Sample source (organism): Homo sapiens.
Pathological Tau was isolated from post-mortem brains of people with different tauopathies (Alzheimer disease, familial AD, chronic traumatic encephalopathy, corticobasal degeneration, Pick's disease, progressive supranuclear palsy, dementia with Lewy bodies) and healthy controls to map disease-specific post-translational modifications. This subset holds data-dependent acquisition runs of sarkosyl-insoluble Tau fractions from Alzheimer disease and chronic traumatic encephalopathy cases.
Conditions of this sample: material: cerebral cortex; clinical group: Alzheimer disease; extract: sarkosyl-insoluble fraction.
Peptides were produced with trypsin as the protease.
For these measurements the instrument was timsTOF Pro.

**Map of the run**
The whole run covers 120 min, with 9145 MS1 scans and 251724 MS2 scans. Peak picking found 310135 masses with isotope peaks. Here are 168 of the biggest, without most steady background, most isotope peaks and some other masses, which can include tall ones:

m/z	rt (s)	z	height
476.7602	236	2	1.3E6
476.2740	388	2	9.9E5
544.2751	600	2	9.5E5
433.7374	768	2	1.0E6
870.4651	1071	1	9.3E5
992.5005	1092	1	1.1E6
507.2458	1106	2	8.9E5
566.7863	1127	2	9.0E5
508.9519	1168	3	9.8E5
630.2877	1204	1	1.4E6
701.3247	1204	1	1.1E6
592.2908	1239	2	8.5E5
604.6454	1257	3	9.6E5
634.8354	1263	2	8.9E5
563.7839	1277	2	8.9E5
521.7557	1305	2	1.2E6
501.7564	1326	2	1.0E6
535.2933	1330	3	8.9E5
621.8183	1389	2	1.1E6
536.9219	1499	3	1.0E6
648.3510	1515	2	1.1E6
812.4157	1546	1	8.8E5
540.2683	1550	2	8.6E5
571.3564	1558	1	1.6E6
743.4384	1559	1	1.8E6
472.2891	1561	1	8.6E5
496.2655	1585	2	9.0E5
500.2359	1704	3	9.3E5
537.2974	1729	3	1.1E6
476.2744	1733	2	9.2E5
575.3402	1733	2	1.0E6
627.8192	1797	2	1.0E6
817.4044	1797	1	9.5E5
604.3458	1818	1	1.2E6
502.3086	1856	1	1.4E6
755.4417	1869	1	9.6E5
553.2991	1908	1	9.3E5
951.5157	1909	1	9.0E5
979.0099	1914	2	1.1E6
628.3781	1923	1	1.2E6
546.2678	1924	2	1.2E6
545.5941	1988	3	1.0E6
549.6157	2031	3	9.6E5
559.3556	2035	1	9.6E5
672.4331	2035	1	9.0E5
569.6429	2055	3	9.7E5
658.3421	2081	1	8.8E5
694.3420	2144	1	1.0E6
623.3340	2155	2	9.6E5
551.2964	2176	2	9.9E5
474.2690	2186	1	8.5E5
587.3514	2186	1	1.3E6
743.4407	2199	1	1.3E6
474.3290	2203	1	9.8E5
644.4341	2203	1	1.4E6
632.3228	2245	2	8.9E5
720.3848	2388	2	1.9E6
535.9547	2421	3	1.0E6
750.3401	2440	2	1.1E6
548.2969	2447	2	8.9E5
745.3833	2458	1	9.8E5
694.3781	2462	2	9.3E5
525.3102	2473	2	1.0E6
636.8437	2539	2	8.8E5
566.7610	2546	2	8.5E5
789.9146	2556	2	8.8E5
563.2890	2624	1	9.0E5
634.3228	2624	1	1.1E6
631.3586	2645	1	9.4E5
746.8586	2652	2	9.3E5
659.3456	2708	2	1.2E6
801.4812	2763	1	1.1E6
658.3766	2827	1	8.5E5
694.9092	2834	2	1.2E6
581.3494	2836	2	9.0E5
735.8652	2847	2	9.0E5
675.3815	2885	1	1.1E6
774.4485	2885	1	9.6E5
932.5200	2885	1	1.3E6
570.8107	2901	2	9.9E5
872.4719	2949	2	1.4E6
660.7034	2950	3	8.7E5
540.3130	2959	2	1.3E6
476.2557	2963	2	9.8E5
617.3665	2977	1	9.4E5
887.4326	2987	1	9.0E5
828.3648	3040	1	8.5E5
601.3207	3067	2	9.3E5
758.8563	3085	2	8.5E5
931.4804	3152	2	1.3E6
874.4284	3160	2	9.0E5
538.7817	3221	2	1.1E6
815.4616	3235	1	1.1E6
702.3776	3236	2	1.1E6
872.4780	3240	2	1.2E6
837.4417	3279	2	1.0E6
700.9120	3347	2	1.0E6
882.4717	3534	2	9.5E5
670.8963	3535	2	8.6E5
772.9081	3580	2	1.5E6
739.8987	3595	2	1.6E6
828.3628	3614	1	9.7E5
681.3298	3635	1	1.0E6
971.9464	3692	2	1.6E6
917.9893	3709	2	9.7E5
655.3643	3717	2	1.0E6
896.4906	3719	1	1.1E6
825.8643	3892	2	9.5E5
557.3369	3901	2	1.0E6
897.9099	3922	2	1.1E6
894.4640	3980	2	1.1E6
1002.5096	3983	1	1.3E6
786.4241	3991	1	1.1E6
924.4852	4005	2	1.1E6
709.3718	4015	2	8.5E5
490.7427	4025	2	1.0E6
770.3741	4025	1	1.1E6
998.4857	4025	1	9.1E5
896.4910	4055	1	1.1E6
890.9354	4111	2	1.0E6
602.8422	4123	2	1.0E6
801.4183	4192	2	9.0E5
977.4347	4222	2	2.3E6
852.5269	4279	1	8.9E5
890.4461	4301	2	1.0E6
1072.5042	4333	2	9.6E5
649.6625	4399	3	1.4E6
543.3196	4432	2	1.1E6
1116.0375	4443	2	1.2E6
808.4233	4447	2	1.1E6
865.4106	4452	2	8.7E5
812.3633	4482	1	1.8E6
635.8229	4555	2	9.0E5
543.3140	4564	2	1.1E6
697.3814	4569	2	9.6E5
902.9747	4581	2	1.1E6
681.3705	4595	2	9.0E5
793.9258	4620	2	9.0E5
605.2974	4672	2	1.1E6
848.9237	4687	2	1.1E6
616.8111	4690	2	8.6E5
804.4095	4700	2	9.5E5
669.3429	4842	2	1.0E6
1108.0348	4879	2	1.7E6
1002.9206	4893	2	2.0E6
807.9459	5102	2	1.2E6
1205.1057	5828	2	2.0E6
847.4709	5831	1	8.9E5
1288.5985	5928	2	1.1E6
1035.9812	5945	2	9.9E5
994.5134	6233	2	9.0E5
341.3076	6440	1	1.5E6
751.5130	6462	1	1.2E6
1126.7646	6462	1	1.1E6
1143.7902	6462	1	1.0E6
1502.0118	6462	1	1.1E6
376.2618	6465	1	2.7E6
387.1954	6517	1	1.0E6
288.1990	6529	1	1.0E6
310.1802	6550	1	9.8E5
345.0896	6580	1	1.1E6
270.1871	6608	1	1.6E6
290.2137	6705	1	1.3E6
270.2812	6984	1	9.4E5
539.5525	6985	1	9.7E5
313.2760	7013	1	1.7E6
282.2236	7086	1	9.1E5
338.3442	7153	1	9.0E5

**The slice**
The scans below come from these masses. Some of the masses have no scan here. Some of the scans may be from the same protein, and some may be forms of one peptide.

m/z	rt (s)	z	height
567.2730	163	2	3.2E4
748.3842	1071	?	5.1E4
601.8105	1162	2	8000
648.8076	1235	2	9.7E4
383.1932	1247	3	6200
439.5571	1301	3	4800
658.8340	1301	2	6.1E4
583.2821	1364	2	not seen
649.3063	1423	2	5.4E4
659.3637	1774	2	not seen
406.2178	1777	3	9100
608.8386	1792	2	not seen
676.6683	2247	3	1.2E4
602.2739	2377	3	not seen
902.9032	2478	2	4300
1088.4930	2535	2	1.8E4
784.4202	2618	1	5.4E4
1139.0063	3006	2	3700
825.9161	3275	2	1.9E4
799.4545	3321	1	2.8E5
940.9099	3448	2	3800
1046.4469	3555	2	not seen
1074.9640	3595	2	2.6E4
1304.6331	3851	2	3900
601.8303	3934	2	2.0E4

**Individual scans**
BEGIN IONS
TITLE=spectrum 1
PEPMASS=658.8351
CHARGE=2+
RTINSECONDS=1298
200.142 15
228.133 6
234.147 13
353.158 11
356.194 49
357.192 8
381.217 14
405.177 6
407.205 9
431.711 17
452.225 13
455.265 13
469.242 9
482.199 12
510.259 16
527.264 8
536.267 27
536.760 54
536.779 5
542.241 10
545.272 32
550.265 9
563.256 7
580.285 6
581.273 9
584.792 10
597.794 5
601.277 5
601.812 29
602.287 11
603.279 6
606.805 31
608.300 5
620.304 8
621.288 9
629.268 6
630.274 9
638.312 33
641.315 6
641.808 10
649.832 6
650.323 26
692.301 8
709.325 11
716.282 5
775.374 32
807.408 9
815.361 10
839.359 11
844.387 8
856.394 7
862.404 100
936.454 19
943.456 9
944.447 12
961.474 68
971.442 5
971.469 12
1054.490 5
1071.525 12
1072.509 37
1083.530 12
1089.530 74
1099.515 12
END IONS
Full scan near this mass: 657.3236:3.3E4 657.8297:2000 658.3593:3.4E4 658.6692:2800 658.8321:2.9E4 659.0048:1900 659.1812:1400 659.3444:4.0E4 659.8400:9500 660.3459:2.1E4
Match: NIQVSHQEFSK
Estimated probability: 0.99
Alternative assignments: none close
Source protein: Programmed cell death 6-interacting protein (PDCD6IP, Q8WUM4)
Assigned peaks: y2 234.15, y3 381.22, y4 510.26, y5 638.31, y6 775.37, y7 862.40, y7²⁺ 431.71, y8 961.47, y9 1089.53, y9²⁺ 545.27, y10²⁺ 601.81, b2 228.13, b3 356.19, b4 455.27, b7 807.41, b8 936.45, b9 1083.53, y5-H2O 620.30, y5-NH3 621.29, y7-H2O 844.39, y8-H2O 943.46, y8-NH3 944.45, y9-H2O 1071.53, y9-NH3 1072.51, y9-H2O²⁺ 536.27, y9-NH3²⁺ 536.76, a2 200.14, precursor-H2O²⁺ 649.83, precursor-NH3²⁺ 650.32, internal SHQ 353.16, internal QEF 405.18, internal QVSH 452.23, internal SHQE 482.20

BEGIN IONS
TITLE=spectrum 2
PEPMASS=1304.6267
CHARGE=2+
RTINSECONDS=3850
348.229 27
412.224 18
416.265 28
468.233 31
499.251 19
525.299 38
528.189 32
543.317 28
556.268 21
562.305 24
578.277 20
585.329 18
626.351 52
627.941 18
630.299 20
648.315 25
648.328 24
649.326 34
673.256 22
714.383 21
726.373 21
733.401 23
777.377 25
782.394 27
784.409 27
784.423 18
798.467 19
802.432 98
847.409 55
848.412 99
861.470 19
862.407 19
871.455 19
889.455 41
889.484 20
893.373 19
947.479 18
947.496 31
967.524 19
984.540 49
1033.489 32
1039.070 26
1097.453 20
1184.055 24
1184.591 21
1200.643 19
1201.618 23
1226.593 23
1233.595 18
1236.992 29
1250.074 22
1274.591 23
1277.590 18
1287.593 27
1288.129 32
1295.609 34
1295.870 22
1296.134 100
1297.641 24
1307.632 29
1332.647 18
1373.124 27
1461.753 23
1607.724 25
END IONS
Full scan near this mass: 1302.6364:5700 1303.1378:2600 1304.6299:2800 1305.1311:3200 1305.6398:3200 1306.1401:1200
Match: IQTSLTSASLGSADENSVAQADDSLK
Estimated probability: 0.90
Alternative assignments: none close
Source protein: Tuberin (TSC2, P49815)
Assigned peaks: y6 648.32, y8 847.41, y21²⁺ 1033.49, y24²⁺ 1184.06, b5 543.32, b8 802.43, b9 889.46, b14 1332.65, y6-H2O 630.30, b4-H2O 412.22, b5-H2O 525.30, b6-H2O 626.35, b8-H2O 784.42, b9-H2O 871.46, b10-H2O 984.54, precursor-H2O²⁺ 1295.61, precursor-NH3²⁺ 1296.13

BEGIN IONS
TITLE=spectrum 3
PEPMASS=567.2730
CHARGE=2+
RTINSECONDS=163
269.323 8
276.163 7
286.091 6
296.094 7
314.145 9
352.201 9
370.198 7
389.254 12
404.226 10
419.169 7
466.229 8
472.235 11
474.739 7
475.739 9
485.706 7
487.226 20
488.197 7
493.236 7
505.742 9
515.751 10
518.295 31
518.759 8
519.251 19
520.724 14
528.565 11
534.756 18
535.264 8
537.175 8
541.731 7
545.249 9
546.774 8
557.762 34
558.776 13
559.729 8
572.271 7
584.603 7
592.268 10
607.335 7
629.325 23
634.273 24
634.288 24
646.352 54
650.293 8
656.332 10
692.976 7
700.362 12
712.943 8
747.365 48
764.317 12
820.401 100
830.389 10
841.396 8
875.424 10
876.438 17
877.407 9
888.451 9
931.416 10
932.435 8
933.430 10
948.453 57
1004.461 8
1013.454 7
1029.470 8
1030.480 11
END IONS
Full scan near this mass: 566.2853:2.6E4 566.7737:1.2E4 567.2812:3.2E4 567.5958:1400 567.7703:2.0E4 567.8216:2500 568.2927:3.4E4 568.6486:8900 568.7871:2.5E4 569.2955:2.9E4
Match: NAQC(+71.04)QETIR
Estimated probability: 0.99
Alternative assignments: none close
Source protein: Midkine (MDK, P21741)
Assigned peaks: y3 389.25, y4 518.30, y5 646.35, y6 820.40, y7 948.45, y7²⁺ 474.74, b3 314.15, b4 488.20, y5-NH3 629.33, y7-NH3 931.42

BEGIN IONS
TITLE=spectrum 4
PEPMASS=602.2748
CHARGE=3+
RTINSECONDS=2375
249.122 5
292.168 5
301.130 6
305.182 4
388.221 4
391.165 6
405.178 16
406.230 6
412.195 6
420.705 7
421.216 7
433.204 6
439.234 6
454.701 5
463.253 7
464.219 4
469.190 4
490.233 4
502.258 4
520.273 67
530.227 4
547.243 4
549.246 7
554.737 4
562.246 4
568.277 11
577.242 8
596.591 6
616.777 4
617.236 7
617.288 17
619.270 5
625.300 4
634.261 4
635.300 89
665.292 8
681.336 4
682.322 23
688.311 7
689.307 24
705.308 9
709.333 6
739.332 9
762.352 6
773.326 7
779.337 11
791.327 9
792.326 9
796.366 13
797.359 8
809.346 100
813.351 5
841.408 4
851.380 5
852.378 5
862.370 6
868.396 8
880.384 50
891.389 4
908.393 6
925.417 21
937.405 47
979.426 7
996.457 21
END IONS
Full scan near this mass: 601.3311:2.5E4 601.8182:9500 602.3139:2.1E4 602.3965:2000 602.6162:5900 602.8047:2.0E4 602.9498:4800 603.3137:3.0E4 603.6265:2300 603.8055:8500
Match: YKFENWGAC(+71.04)DGGTGTK
Estimated probability: 0.99
Alternative assignments: none close
Source protein: Midkine (MDK, P21741)
Assigned peaks: y3 305.18, y4 406.23, y5 463.25, y6 520.27, y7 635.30, y8 809.35, y8²⁺ 405.18, y9 880.38, y10 937.41, y11²⁺ 562.25, y12²⁺ 619.27, b2 292.17, b3 439.23, b4 568.28, b5 682.32, b6 868.40, b7 925.42, b8 996.46, y4-H2O 388.22, y6-H2O 502.26, y7-H2O 617.29, y8-NH3 792.33, y9-H2O 862.37, b5-NH3 665.29, b6-NH3 851.38, b7-NH3 908.39, b7-NH3²⁺ 454.70, b8-NH3 979.43, b9-NH3²⁺ 577.24, b10-H2O²⁺ 634.26, precursor-NH3³⁺ 596.59, internal NW 301.13

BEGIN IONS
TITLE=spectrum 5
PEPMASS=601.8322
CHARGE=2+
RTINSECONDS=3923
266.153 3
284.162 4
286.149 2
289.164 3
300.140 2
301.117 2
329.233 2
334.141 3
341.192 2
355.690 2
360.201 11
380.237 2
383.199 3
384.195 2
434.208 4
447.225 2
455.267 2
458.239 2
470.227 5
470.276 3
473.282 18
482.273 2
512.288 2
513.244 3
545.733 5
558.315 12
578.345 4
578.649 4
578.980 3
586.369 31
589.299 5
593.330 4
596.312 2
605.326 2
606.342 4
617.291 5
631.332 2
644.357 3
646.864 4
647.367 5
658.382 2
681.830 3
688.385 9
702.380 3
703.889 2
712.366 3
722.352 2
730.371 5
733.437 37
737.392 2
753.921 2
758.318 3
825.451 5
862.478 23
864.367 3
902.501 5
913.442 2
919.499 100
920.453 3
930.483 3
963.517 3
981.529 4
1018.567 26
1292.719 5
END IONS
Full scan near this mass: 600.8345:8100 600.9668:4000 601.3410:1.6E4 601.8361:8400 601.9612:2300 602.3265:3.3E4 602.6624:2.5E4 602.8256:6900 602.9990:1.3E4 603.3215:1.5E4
Match: SPVGEFLLAGGR
Estimated probability: 0.99
Alternative assignments: none close
Source protein: Tuberin (TSC2, P49815)
Assigned peaks: y3 289.16, y4 360.20, y5 473.28, y6 586.37, y7 733.44, y8 862.48, y9 919.50, y10 1018.57, y11²⁺ 558.32, b3 284.16, b5 470.23, b6 617.29, b7 730.37, b3-H2O 266.15, b7-H2O 712.37, b8-H2O 825.45, a6 589.30, a7 702.38, internal GEF 334.14, internal GEFL 447.23

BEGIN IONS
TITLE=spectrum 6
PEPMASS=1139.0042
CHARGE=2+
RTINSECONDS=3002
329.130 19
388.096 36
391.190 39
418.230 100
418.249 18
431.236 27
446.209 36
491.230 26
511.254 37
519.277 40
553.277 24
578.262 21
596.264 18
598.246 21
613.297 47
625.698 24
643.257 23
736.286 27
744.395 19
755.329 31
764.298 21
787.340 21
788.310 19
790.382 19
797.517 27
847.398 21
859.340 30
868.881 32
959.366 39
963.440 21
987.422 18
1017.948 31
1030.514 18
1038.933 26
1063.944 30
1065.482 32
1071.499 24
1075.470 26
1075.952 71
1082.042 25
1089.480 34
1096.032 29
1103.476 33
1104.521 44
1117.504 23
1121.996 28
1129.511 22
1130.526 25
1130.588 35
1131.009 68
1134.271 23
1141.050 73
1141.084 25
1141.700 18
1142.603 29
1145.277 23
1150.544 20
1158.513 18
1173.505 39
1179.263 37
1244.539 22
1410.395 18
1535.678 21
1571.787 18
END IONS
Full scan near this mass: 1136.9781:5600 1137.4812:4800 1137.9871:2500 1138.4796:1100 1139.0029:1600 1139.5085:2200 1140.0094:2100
Match: KGGPGSEC(+71.04)AEWAWGPC(+71.04)TPSSK
Estimated probability: 0.99
Alternative assignments: none close
Source protein: Midkine (MDK, P21741)
Assigned peaks: y4 418.23, y5 519.28, y7 790.38, y8 847.40, y10 1104.52, y18²⁺ 1017.95, b7 613.30, b8 787.34, b10 987.42, b11 1173.51, b12 1244.54, b7-NH3 596.26, internal GPC(+71.04) 329.13

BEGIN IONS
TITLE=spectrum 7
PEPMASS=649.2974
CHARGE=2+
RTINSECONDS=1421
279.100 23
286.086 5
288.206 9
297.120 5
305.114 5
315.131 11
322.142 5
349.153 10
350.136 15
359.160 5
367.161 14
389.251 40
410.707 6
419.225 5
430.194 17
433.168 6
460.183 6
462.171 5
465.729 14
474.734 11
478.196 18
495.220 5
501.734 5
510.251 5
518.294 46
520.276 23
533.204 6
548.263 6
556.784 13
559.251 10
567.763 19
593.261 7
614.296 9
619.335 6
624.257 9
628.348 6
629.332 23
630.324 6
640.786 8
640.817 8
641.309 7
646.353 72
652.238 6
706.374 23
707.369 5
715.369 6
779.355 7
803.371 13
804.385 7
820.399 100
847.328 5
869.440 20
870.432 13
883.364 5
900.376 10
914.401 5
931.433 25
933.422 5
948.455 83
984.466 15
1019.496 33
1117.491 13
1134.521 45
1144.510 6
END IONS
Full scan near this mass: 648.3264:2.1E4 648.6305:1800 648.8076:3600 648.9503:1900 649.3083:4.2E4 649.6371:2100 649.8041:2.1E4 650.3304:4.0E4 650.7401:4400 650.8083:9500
Against scan 3, this peptide measures about 164.05 Da heavier. The peaks in common include scan 3's y3, y4, y5, y6, y7 and y7²⁺. Moved by the same mass: that scan's b3 to 478.20 (b4 here), b4 to 652.24 (b5 here).
Match: YN(+0.98)AQC(+71.04)QETIR
Estimated probability: 0.99
Alternative assignments: none close
Source protein: Midkine (MDK, P21741)
Assigned peaks: y2 288.21, y3 389.25, y4 518.29, y5 646.35, y6 820.40, y6²⁺ 410.71, y7 948.46, y7²⁺ 474.73, y8 1019.50, y8²⁺ 510.25, y9 1134.52, y9²⁺ 567.76, b2 279.10, b3 350.14, b4 478.20, b5 652.24, y5-H2O 628.35, y5-NH3 629.33, y6-NH3 803.37, y7-NH3 931.43, y7-H2O²⁺ 465.73, y8-NH3²⁺ 501.73, y9-NH3 1117.49, y9-NH3²⁺ 559.25, b4-H2O 460.18, a3 322.14, precursor-NH3²⁺ 640.79, internal N(+0.98)AQ 315.13, internal QET 359.16, internal C(+71.04)QET 533.20

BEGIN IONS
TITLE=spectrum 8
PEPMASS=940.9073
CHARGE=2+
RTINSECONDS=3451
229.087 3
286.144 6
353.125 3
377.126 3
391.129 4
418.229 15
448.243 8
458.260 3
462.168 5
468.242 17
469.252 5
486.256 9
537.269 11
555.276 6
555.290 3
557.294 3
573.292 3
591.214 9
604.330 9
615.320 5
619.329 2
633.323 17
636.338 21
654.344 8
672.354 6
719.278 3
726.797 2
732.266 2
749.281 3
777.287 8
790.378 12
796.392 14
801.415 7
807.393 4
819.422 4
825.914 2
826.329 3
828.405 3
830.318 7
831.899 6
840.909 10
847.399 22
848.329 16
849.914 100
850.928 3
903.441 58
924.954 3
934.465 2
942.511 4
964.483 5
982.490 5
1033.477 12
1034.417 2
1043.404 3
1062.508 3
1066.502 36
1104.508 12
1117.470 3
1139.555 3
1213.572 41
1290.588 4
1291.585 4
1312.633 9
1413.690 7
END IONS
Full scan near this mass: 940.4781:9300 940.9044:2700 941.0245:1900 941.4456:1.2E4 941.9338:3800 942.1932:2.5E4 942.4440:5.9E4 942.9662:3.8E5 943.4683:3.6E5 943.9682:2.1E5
Against scan 6, this peptide measures about 396.19 Da lighter. The peaks in common include that scan's y4, y7, y8 and y10. Moved by the same mass: that scan's b10 to 591.21 (b5 here), b12 to 848.33 (b7 here).
Match: SEC(+71.04)AEWAWGPC(+71.04)TPSSK
Estimated probability: 0.99
Alternative assignments: none close
Source protein: Midkine (MDK, P21741)
Assigned peaks: y4 418.23, y7 790.38, y8 847.40, y9 1033.48, y10 1104.51, y11 1290.59, b3 391.13, b4 462.17, b5 591.21, b6 777.29, b7 848.33, b8 1034.42, b7-H2O 830.32, y11 isotope 1291.59

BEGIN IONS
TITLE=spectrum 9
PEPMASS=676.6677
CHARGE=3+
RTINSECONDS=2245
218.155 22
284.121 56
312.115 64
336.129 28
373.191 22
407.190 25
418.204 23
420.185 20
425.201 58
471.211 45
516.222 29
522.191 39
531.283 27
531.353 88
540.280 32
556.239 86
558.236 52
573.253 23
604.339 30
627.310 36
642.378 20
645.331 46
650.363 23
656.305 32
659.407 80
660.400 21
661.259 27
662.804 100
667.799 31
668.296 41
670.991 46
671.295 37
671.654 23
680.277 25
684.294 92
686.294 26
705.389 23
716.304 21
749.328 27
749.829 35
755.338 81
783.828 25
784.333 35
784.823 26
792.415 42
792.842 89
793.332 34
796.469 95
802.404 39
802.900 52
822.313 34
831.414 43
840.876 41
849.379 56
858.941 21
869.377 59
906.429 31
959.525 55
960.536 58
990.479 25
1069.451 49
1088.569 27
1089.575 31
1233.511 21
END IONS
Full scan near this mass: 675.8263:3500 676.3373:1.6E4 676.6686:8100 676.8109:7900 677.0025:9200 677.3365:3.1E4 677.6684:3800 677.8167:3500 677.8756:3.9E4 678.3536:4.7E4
Match: HC(+71.04)IMQANAEYHQSILAK
Estimated probability: 0.99
Alternative assignments: none close
Source protein: Programmed cell death 6-interacting protein (PDCD6IP, Q8WUM4)
Assigned peaks: y5 531.35, y6 659.41, y7 796.47, y8 959.53, y9 1088.57, y14²⁺ 802.40, y15²⁺ 858.94, b2 312.12, b3 425.20, b4 556.24, b5 684.29, b6 755.34, b7 869.38, b9 1069.45, b12²⁺ 749.33, b13²⁺ 792.84, b14²⁺ 849.38, y6-NH3 642.38, b3-H2O 407.19, b13-H2O²⁺ 783.83, b13-NH3²⁺ 784.33, b14-NH3²⁺ 840.88, a2 284.12, a5 656.31, precursor-NH3³⁺ 670.99, internal IMQ 373.19, internal YHQS 516.22, internal EYHQ 558.24, b12²⁺ isotope 749.83, y14²⁺ isotope 802.90, y8 isotope 960.54, y9 isotope 1089.58

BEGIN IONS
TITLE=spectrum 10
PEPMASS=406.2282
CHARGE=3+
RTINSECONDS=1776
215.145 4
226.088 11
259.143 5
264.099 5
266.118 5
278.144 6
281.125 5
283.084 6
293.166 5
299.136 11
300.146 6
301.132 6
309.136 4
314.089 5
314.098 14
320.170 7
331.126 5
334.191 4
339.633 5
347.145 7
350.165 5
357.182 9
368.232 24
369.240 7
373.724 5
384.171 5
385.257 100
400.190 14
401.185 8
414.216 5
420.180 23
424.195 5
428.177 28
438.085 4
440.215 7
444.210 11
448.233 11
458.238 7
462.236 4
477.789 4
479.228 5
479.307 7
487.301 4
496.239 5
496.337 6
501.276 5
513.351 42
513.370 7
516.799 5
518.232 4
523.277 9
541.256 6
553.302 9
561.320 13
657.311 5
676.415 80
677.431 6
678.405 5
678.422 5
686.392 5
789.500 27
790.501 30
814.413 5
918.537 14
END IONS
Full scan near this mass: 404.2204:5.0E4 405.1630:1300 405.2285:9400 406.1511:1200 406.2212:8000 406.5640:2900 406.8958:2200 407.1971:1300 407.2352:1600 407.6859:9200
Match: PSNELYKPLR
Estimated probability: 0.99
Alternative assignments: none close
Source protein: Programmed cell death 6-interacting protein (PDCD6IP, Q8WUM4)
Assigned peaks: y3 385.26, y4 513.35, y5 676.42, y6 789.50, y7 918.54, y8²⁺ 516.80, b3 299.14, b4 428.18, b5 541.26, y3-NH3 368.23, b3-H2O 281.13, b7-H2O 814.41, internal SNE 331.13, internal SNEL 444.21

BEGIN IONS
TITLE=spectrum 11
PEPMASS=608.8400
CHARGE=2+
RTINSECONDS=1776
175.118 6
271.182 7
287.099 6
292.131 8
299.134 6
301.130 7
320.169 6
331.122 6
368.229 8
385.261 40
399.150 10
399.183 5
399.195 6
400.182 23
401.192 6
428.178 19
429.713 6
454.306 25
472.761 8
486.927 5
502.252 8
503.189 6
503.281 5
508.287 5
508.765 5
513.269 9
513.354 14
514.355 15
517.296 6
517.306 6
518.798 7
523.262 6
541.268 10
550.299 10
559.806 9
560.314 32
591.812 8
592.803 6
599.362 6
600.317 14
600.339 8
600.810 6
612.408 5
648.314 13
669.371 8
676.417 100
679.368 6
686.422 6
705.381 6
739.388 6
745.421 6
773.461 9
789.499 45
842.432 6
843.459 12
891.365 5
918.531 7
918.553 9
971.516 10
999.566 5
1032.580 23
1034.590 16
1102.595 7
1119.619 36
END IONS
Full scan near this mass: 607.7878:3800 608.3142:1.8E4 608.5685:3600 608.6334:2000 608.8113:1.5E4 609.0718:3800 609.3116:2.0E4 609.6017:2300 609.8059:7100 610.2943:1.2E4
The same neutral mass as scan 10, at another charge and at about the same time. Shared peaks include that scan's b3, b4, b5, y3, y4, y5, y6 and y7.
Match: PSNELYKPLR
Estimated probability: 0.99
Alternative assignments: none close
Source protein: Programmed cell death 6-interacting protein (PDCD6IP, Q8WUM4)
Assigned peaks: y1 175.12, y3 385.26, y4 513.35, y5 676.42, y6 789.50, y7 918.53, y8 1032.58, y9 1119.62, y9²⁺ 560.31, b3 299.13, b4 428.18, b5 541.27, y3-NH3 368.23, y8-NH3²⁺ 508.29, y9-NH3 1102.60, b9-NH3²⁺ 513.27, a4 400.18, precursor-NH3²⁺ 600.32

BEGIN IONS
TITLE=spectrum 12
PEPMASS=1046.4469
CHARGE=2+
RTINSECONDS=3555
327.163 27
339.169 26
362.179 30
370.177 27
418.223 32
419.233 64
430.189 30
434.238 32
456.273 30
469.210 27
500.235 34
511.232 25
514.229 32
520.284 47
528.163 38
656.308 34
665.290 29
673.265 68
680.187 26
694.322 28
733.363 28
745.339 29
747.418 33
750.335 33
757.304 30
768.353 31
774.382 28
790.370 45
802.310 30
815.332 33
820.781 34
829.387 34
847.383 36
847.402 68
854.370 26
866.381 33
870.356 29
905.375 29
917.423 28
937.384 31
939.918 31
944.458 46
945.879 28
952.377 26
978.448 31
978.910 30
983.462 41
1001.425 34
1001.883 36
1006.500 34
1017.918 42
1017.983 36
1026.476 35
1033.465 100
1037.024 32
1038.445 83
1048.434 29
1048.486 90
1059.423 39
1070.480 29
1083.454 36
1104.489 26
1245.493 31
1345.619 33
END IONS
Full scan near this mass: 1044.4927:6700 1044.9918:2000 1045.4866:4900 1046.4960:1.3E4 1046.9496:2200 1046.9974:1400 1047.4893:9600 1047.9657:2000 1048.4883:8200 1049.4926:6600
Compared with scan 6, the neutral mass is about 185.11 Da lighter. Recurring here: scan 6's y4, y7 and y8. Shifted by that mass: scan 6's b10 to 802.31 (b8 here), b12 to 1059.42 (b10 here).
Match: GPGSEC(+71.04)AEWAWGPC(+71.04)TPSSK
Estimated probability: 0.80
Alternative assignments: another sequence or form, 0.20
Source protein: Midkine (MDK, P21741), if the peptide is right
Assigned peaks: y4 418.22, y7 790.37, y8 847.40, y9 1033.47, y18²⁺ 1017.92, b7 673.27, b8 802.31, b10 1059.42, b11 1245.49, y8-H2O 829.39

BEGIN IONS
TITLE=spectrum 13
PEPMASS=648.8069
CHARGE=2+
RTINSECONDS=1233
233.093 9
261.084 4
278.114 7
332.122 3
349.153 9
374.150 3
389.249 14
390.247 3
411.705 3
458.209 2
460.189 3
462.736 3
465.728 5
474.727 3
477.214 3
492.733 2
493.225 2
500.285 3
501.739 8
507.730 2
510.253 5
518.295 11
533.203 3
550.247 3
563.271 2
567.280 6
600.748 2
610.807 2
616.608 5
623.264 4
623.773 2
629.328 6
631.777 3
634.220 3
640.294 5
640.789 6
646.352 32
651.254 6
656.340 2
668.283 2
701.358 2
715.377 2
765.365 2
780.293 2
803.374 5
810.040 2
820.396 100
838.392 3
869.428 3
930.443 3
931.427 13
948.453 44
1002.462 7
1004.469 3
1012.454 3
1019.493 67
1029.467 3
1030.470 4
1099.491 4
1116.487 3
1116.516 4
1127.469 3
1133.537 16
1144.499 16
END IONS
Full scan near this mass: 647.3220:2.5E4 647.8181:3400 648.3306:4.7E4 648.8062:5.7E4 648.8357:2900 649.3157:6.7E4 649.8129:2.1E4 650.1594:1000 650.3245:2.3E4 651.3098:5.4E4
Compared with scan 7, this peptide measures about 0.98 Da lighter. Recurring here: that scan's y3, y4, y5, y6, y7, y7²⁺, y8 and y8²⁺. Moved by the same mass: scan 7's b2 to 278.11, b3 to 349.15, b4 to 477.21, b5 to 651.25, y9 to 1133.54.
Match: YNAQC(+71.04)QETIR
Estimated probability: 0.99
Alternative assignments: none close
Source protein: Midkine (MDK, P21741)
Assigned peaks: y3 389.25, y4 518.30, y5 646.35, y6 820.40, y7 948.45, y7²⁺ 474.73, y8 1019.49, y8²⁺ 510.25, y9 1133.54, y9²⁺ 567.28, b2 278.11, b3 349.15, b4 477.21, b5 651.25, y4-H2O 500.29, y5-NH3 629.33, y6-NH3 803.37, y7-H2O 930.44, y7-NH3 931.43, y7-H2O²⁺ 465.73, y8-NH3 1002.46, y8-NH3²⁺ 501.74, y9-NH3 1116.52, b2-NH3 261.08, b3-NH3 332.12, b4-NH3 460.19, b5-NH3 634.22, a5 623.26, precursor-NH3²⁺ 640.29, internal AQC(+71.04) 374.15, internal C(+71.04)QET 533.20

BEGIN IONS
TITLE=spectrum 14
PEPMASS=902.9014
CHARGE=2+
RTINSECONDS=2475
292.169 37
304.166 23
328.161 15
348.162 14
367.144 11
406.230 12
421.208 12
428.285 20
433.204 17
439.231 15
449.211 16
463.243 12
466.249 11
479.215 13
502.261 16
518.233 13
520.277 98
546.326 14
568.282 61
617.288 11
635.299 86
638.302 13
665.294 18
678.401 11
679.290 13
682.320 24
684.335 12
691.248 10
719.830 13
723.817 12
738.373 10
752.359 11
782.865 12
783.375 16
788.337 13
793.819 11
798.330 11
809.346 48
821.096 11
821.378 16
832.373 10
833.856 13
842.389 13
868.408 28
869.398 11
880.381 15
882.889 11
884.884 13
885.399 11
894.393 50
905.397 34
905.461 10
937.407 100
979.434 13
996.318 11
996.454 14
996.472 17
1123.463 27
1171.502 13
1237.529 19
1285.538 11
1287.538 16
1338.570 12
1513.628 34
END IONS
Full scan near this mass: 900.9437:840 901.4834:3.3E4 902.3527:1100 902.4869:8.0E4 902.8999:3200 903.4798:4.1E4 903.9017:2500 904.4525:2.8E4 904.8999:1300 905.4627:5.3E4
Same neutral mass as scan 4, at another charge, but 2 min later. The peaks in common include that scan's b8, y4, y5, y6, y7, y8, y9 and y10.
Match: YKFENWGAC(+71.04)DGGTGTK
Estimated probability: 0.99
Alternative assignments: none close
Source protein: Midkine (MDK, P21741)
Assigned peaks: y4 406.23, y5 463.24, y6 520.28, y7 635.30, y8 809.35, y9 880.38, y10 937.41, y11 1123.46, y12 1237.53, y14 1513.63, y15²⁺ 821.38, b2 292.17, b3 439.23, b4 568.28, b5 682.32, b6 868.41, b8 996.45, b10 1285.54, y6-H2O 502.26, y7-H2O 617.29, b5-NH3 665.29, b8-NH3 979.43, precursor-NH3²⁺ 894.39

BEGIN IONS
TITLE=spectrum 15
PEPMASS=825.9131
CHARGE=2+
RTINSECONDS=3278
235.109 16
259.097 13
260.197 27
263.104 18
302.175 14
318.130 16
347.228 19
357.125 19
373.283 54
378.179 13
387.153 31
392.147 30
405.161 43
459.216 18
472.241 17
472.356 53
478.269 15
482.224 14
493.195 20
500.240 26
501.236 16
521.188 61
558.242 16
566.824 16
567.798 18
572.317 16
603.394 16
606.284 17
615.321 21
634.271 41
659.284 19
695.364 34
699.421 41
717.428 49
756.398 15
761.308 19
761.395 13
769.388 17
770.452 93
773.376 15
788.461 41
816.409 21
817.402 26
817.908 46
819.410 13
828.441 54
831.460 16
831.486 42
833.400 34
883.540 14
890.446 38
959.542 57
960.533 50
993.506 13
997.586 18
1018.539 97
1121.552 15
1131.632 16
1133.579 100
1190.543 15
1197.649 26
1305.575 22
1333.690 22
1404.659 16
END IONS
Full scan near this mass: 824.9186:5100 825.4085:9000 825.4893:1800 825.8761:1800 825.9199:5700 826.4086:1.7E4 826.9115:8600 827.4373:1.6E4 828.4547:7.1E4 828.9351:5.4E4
Match: TSESLC(+71.04)QNNMVILK
Estimated probability: 0.99
Alternative assignments: none close
Source protein: Exportin-1 (XPO1, O14980)
Assigned peaks: y2 260.20, y3 373.28, y4 472.36, y5 603.39, y6 717.43, y7 831.49, y8 959.54, y9 1133.58, y11 1333.69, b3 318.13, b4 405.16, y10-NH3²⁺ 615.32, b4-H2O 387.15, b5-H2O 500.24, precursor-NH3²⁺ 817.40, precursor-NH3²⁺ isotope 817.91
Probably co-isolated: DFEELKAEEVDVTK, charge 2, m/z 826.41; its peaks: b2 263.10, y3 347.23, b3 392.15, b4 521.19, b5 634.27, y7 819.41, b7 833.40, y8 890.45, y9 1018.54, y10 1131.63, b12 1404.66

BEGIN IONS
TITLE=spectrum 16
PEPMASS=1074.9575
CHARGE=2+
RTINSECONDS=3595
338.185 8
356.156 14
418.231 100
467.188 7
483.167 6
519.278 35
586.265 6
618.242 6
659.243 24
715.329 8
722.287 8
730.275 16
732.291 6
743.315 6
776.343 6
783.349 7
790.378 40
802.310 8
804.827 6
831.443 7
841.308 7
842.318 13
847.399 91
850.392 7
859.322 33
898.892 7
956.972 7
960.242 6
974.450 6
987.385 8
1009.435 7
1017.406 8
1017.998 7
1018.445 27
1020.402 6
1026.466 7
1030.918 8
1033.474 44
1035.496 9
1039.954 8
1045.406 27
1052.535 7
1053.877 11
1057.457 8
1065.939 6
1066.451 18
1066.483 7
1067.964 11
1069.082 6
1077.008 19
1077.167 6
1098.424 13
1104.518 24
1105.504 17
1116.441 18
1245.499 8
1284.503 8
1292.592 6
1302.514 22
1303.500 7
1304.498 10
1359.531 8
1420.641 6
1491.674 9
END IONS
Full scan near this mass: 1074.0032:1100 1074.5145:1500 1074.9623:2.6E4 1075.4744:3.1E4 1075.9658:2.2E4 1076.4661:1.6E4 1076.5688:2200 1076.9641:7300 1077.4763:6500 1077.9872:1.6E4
Compared with scan 6, this peptide measures about 128.09 Da lighter. Shared peaks include scan 6's y4, y5, y7, y8 and y10. Shifted by that mass: scan 6's b8 to 659.24 (b7 here), b10 to 859.32 (b9 here), b11 to 1045.41 (b10 here), b12 to 1116.44 (b11 here).
Match: GGPGSEC(+71.04)AEWAWGPC(+71.04)TPSSK
Estimated probability: 0.99
Alternative assignments: none close
Source protein: Midkine (MDK, P21741)
Assigned peaks: y4 418.23, y5 519.28, y7 790.38, y8 847.40, y9 1033.47, y10 1104.52, b5 356.16, b7 659.24, b8 730.28, b9 859.32, b10 1045.41, b11 1116.44, b12 1302.51, b13 1359.53, y18-NH3²⁺ 1009.44, b6-H2O 467.19, b9-H2O 841.31, b11-H2O 1098.42, b12-H2O 1284.50, a10 1017.41, precursor-H2O²⁺ 1065.94, precursor-NH3²⁺ 1066.45

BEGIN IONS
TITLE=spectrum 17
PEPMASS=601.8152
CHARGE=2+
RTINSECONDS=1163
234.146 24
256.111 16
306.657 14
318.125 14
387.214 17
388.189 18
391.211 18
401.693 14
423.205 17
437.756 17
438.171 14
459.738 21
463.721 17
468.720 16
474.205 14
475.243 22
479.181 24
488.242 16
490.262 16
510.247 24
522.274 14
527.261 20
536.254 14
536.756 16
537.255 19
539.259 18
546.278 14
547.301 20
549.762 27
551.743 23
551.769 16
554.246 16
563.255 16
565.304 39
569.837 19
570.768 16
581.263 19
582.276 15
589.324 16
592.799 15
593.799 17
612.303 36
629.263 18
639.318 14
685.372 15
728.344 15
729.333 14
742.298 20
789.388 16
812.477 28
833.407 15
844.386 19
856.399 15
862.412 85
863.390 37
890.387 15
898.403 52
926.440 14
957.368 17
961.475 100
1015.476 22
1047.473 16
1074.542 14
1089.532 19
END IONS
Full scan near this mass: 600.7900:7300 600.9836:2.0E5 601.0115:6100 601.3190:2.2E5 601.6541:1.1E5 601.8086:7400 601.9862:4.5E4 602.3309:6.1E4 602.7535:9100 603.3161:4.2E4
Against scan 1, this peptide measures about 114.04 Da lighter. Shared peaks include scan 1's y2, y4, y7, y8 and y9.
Match: IQVSHQEFSK
Estimated probability: 0.99
Alternative assignments: none close
Source protein: Programmed cell death 6-interacting protein (PDCD6IP, Q8WUM4)
Assigned peaks: y2 234.15, y4 510.25, y6²⁺ 388.19, y7 862.41, y8 961.48, y9 1089.53, b5 565.30, y7-H2O 844.39, y9-NH3²⁺ 536.76, b5-H2O 547.30, precursor-H2O²⁺ 592.80, y9-NH3²⁺ isotope 537.26

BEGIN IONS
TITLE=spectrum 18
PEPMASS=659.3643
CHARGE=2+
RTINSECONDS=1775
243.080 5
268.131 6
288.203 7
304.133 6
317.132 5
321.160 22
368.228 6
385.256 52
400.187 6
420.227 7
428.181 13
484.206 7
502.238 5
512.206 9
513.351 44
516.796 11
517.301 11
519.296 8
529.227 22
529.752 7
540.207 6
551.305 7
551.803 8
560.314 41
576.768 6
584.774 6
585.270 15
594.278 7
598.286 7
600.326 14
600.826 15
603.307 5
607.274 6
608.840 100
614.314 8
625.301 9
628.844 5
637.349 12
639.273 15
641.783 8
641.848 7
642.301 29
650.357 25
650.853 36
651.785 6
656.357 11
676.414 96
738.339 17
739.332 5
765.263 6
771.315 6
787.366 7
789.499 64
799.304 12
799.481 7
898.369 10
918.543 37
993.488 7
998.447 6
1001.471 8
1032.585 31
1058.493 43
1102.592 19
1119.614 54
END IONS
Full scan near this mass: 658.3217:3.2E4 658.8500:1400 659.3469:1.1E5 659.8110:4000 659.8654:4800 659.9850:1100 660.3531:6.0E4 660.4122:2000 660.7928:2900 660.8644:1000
Compared with scan 11, the neutral mass is about 101.05 Da heavier. The peaks in common include scan 11's y3, y4, y5, y6, y7, y8, y9 and y9²⁺. Shifted by that mass: that scan's b3 to 400.19 (b4 here), b4 to 529.23 (b5 here).
Match: TPSNELYKPLR
Estimated probability: 0.99
Alternative assignments: none close
Source protein: Programmed cell death 6-interacting protein (PDCD6IP, Q8WUM4)
Assigned peaks: y2 288.20, y3 385.26, y4 513.35, y5 676.41, y6 789.50, y7 918.54, y8 1032.59, y8²⁺ 516.80, y9 1119.61, y9²⁺ 560.31, y10²⁺ 608.84, b4 400.19, b5 529.23, y3-NH3 368.23, y9-NH3 1102.59, y9-H2O²⁺ 551.31, y9-NH3²⁺ 551.80, y10-NH3²⁺ 600.33, b3-H2O 268.13, b7-H2O 787.37, precursor-H2O²⁺ 650.36, precursor-NH3²⁺ 650.85, internal PSNE 428.18, y8²⁺ isotope 517.30, y10-NH3²⁺ isotope 600.83

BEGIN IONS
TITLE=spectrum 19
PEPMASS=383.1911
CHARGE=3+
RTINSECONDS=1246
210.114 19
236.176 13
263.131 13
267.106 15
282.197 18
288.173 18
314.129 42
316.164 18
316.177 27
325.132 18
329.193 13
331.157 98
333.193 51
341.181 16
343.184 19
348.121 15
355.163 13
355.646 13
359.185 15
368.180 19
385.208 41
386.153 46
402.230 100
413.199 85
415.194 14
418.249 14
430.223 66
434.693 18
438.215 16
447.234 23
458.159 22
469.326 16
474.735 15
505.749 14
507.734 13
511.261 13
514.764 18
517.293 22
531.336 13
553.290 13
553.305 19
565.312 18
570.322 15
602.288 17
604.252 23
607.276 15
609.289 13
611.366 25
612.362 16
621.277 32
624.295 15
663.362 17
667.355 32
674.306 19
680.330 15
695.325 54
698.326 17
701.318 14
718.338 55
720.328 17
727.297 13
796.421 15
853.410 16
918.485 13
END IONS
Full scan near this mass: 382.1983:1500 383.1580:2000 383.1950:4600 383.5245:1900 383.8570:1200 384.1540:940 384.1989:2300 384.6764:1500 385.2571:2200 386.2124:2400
Match: C(+71.04)RVPC(+71.04)NWK
Estimated probability: 0.98
Alternative assignments: none close
Source protein: Midkine (MDK, P21741)
Assigned peaks: y2 333.19, y3 447.23, y4 621.28, y5 718.34, b2 331.16, b3 430.22, b5 701.32, y2-NH3 316.16, y4-NH3 604.25, b2-NH3 314.13, b3-NH3 413.20, a3 402.23

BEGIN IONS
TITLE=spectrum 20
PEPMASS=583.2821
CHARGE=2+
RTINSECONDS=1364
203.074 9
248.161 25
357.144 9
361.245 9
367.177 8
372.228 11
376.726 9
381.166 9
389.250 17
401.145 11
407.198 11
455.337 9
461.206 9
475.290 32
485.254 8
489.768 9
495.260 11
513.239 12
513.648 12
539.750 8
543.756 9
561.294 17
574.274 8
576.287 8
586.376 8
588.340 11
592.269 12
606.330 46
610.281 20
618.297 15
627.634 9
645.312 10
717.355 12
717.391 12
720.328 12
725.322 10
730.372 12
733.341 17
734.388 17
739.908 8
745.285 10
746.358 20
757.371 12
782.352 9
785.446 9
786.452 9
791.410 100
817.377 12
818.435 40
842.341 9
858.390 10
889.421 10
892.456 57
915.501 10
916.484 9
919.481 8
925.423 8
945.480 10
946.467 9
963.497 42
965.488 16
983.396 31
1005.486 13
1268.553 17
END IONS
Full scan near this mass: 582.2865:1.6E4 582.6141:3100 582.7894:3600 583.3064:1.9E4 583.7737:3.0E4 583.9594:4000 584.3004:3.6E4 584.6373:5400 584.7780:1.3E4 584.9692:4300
Match: SDATGQMNLTK
Estimated probability: 0.99
Alternative assignments: none close
Source protein: Macrophage-capping protein (CAPG, P40121)
Assigned peaks: y2 248.16, y3 361.25, y4 475.29, y5 606.33, y6 734.39, y7 791.41, y8 892.46, y9 963.50, y6-NH3 717.36, y9-H2O 945.48, y9-NH3 946.47, b4-H2O 357.14, precursor-H2O²⁺ 574.27

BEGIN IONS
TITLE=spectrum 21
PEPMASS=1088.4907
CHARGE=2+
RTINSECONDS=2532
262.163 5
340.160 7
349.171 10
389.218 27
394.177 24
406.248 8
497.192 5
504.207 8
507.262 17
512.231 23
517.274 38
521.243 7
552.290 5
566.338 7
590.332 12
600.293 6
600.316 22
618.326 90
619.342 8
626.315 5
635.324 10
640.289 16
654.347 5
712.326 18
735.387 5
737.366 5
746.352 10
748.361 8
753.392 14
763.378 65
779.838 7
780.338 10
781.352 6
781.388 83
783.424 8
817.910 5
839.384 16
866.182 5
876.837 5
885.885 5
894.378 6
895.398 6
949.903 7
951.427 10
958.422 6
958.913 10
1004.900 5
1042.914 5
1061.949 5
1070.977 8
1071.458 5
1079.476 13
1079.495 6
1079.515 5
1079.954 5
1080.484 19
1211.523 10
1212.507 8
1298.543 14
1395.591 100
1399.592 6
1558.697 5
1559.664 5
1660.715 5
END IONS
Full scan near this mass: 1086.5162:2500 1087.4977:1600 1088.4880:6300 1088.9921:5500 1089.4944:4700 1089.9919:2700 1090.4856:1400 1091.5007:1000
Match: FIQQTYPSGGEEQAQYC(+71.04)R
Estimated probability: 0.99
Alternative assignments: none close
Source protein: Programmed cell death 6-interacting protein (PDCD6IP, Q8WUM4)
Assigned peaks: y2 349.17, y3 512.23, y4 640.29, y6 839.38, y10 1211.52, y11 1298.54, y12 1395.59, y13²⁺ 779.84, y15²⁺ 894.38, y16²⁺ 958.42, b3 389.22, b4 517.27, b5 618.33, b6 781.39, b10 1079.52, y8-H2O 1079.48, y15-NH3²⁺ 885.89, y16-NH3²⁺ 949.90, b5-H2O 600.32, b6-H2O 763.38, a5 590.33, a6 753.39, precursor-H2O²⁺ 1079.50, y13²⁺ isotope 780.34

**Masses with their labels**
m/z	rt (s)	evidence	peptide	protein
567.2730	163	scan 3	NAQC(+71.04)QETIR	MDK
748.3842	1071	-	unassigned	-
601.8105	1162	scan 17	IQVSHQEFSK	PDCD6IP
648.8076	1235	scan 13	YNAQC(+71.04)QETIR	MDK
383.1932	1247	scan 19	C(+71.04)RVPC(+71.04)NWK	MDK
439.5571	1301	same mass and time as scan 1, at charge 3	NIQVSHQEFSK	PDCD6IP
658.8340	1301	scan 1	NIQVSHQEFSK	PDCD6IP
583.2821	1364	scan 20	SDATGQMNLTK	CAPG
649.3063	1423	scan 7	YN(+0.98)AQC(+71.04)QETIR	MDK
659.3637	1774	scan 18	TPSNELYKPLR	PDCD6IP
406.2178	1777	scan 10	PSNELYKPLR	PDCD6IP
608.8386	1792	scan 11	PSNELYKPLR	PDCD6IP
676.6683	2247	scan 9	HC(+71.04)IMQANAEYHQSILAK	PDCD6IP
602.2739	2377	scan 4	YKFENWGAC(+71.04)DGGTGTK	MDK
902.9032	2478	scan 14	YKFENWGAC(+71.04)DGGTGTK	MDK
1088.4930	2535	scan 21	FIQQTYPSGGEEQAQYC(+71.04)R	PDCD6IP
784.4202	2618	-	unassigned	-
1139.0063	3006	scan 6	KGGPGSEC(+71.04)AEWAWGPC(+71.04)TPSSK	MDK
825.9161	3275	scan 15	TSESLC(+71.04)QNNMVILK	XPO1
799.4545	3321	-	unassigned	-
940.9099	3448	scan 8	SEC(+71.04)AEWAWGPC(+71.04)TPSSK	MDK
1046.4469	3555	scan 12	GPGSEC(+71.04)AEWAWGPC(+71.04)TPSSK (uncertain)	MDK, if the peptide is right
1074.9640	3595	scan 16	GGPGSEC(+71.04)AEWAWGPC(+71.04)TPSSK	MDK
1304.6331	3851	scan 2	IQTSLTSASLGSADENSVAQADDSLK	TSC2
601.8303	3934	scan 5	SPVGEFLLAGGR	TSC2

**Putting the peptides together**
- Scans 1, 9, 10, 11, 17, 18 and 21: 6 peptides of Programmed cell death 6-interacting protein (PDCD6IP, Q8WUM4). These scans cover residues 24-41, 249-265, 479-489 and 628-638 of its 868 residues.
- Scans 2 and 5: 2 peptides of Tuberin (TSC2, P49815). These scans cover residues 991-1016 and 1045-1056 of its 1807 residues.
- Scans 3, 4, 6, 7, 8, 13, 14, 16 and 19: 7 peptides of Midkine (MDK, P21741). These scans cover residues 30-50, 70-77, 86-101 and 112-121 of its 143 residues. Scan 12 may belong here too.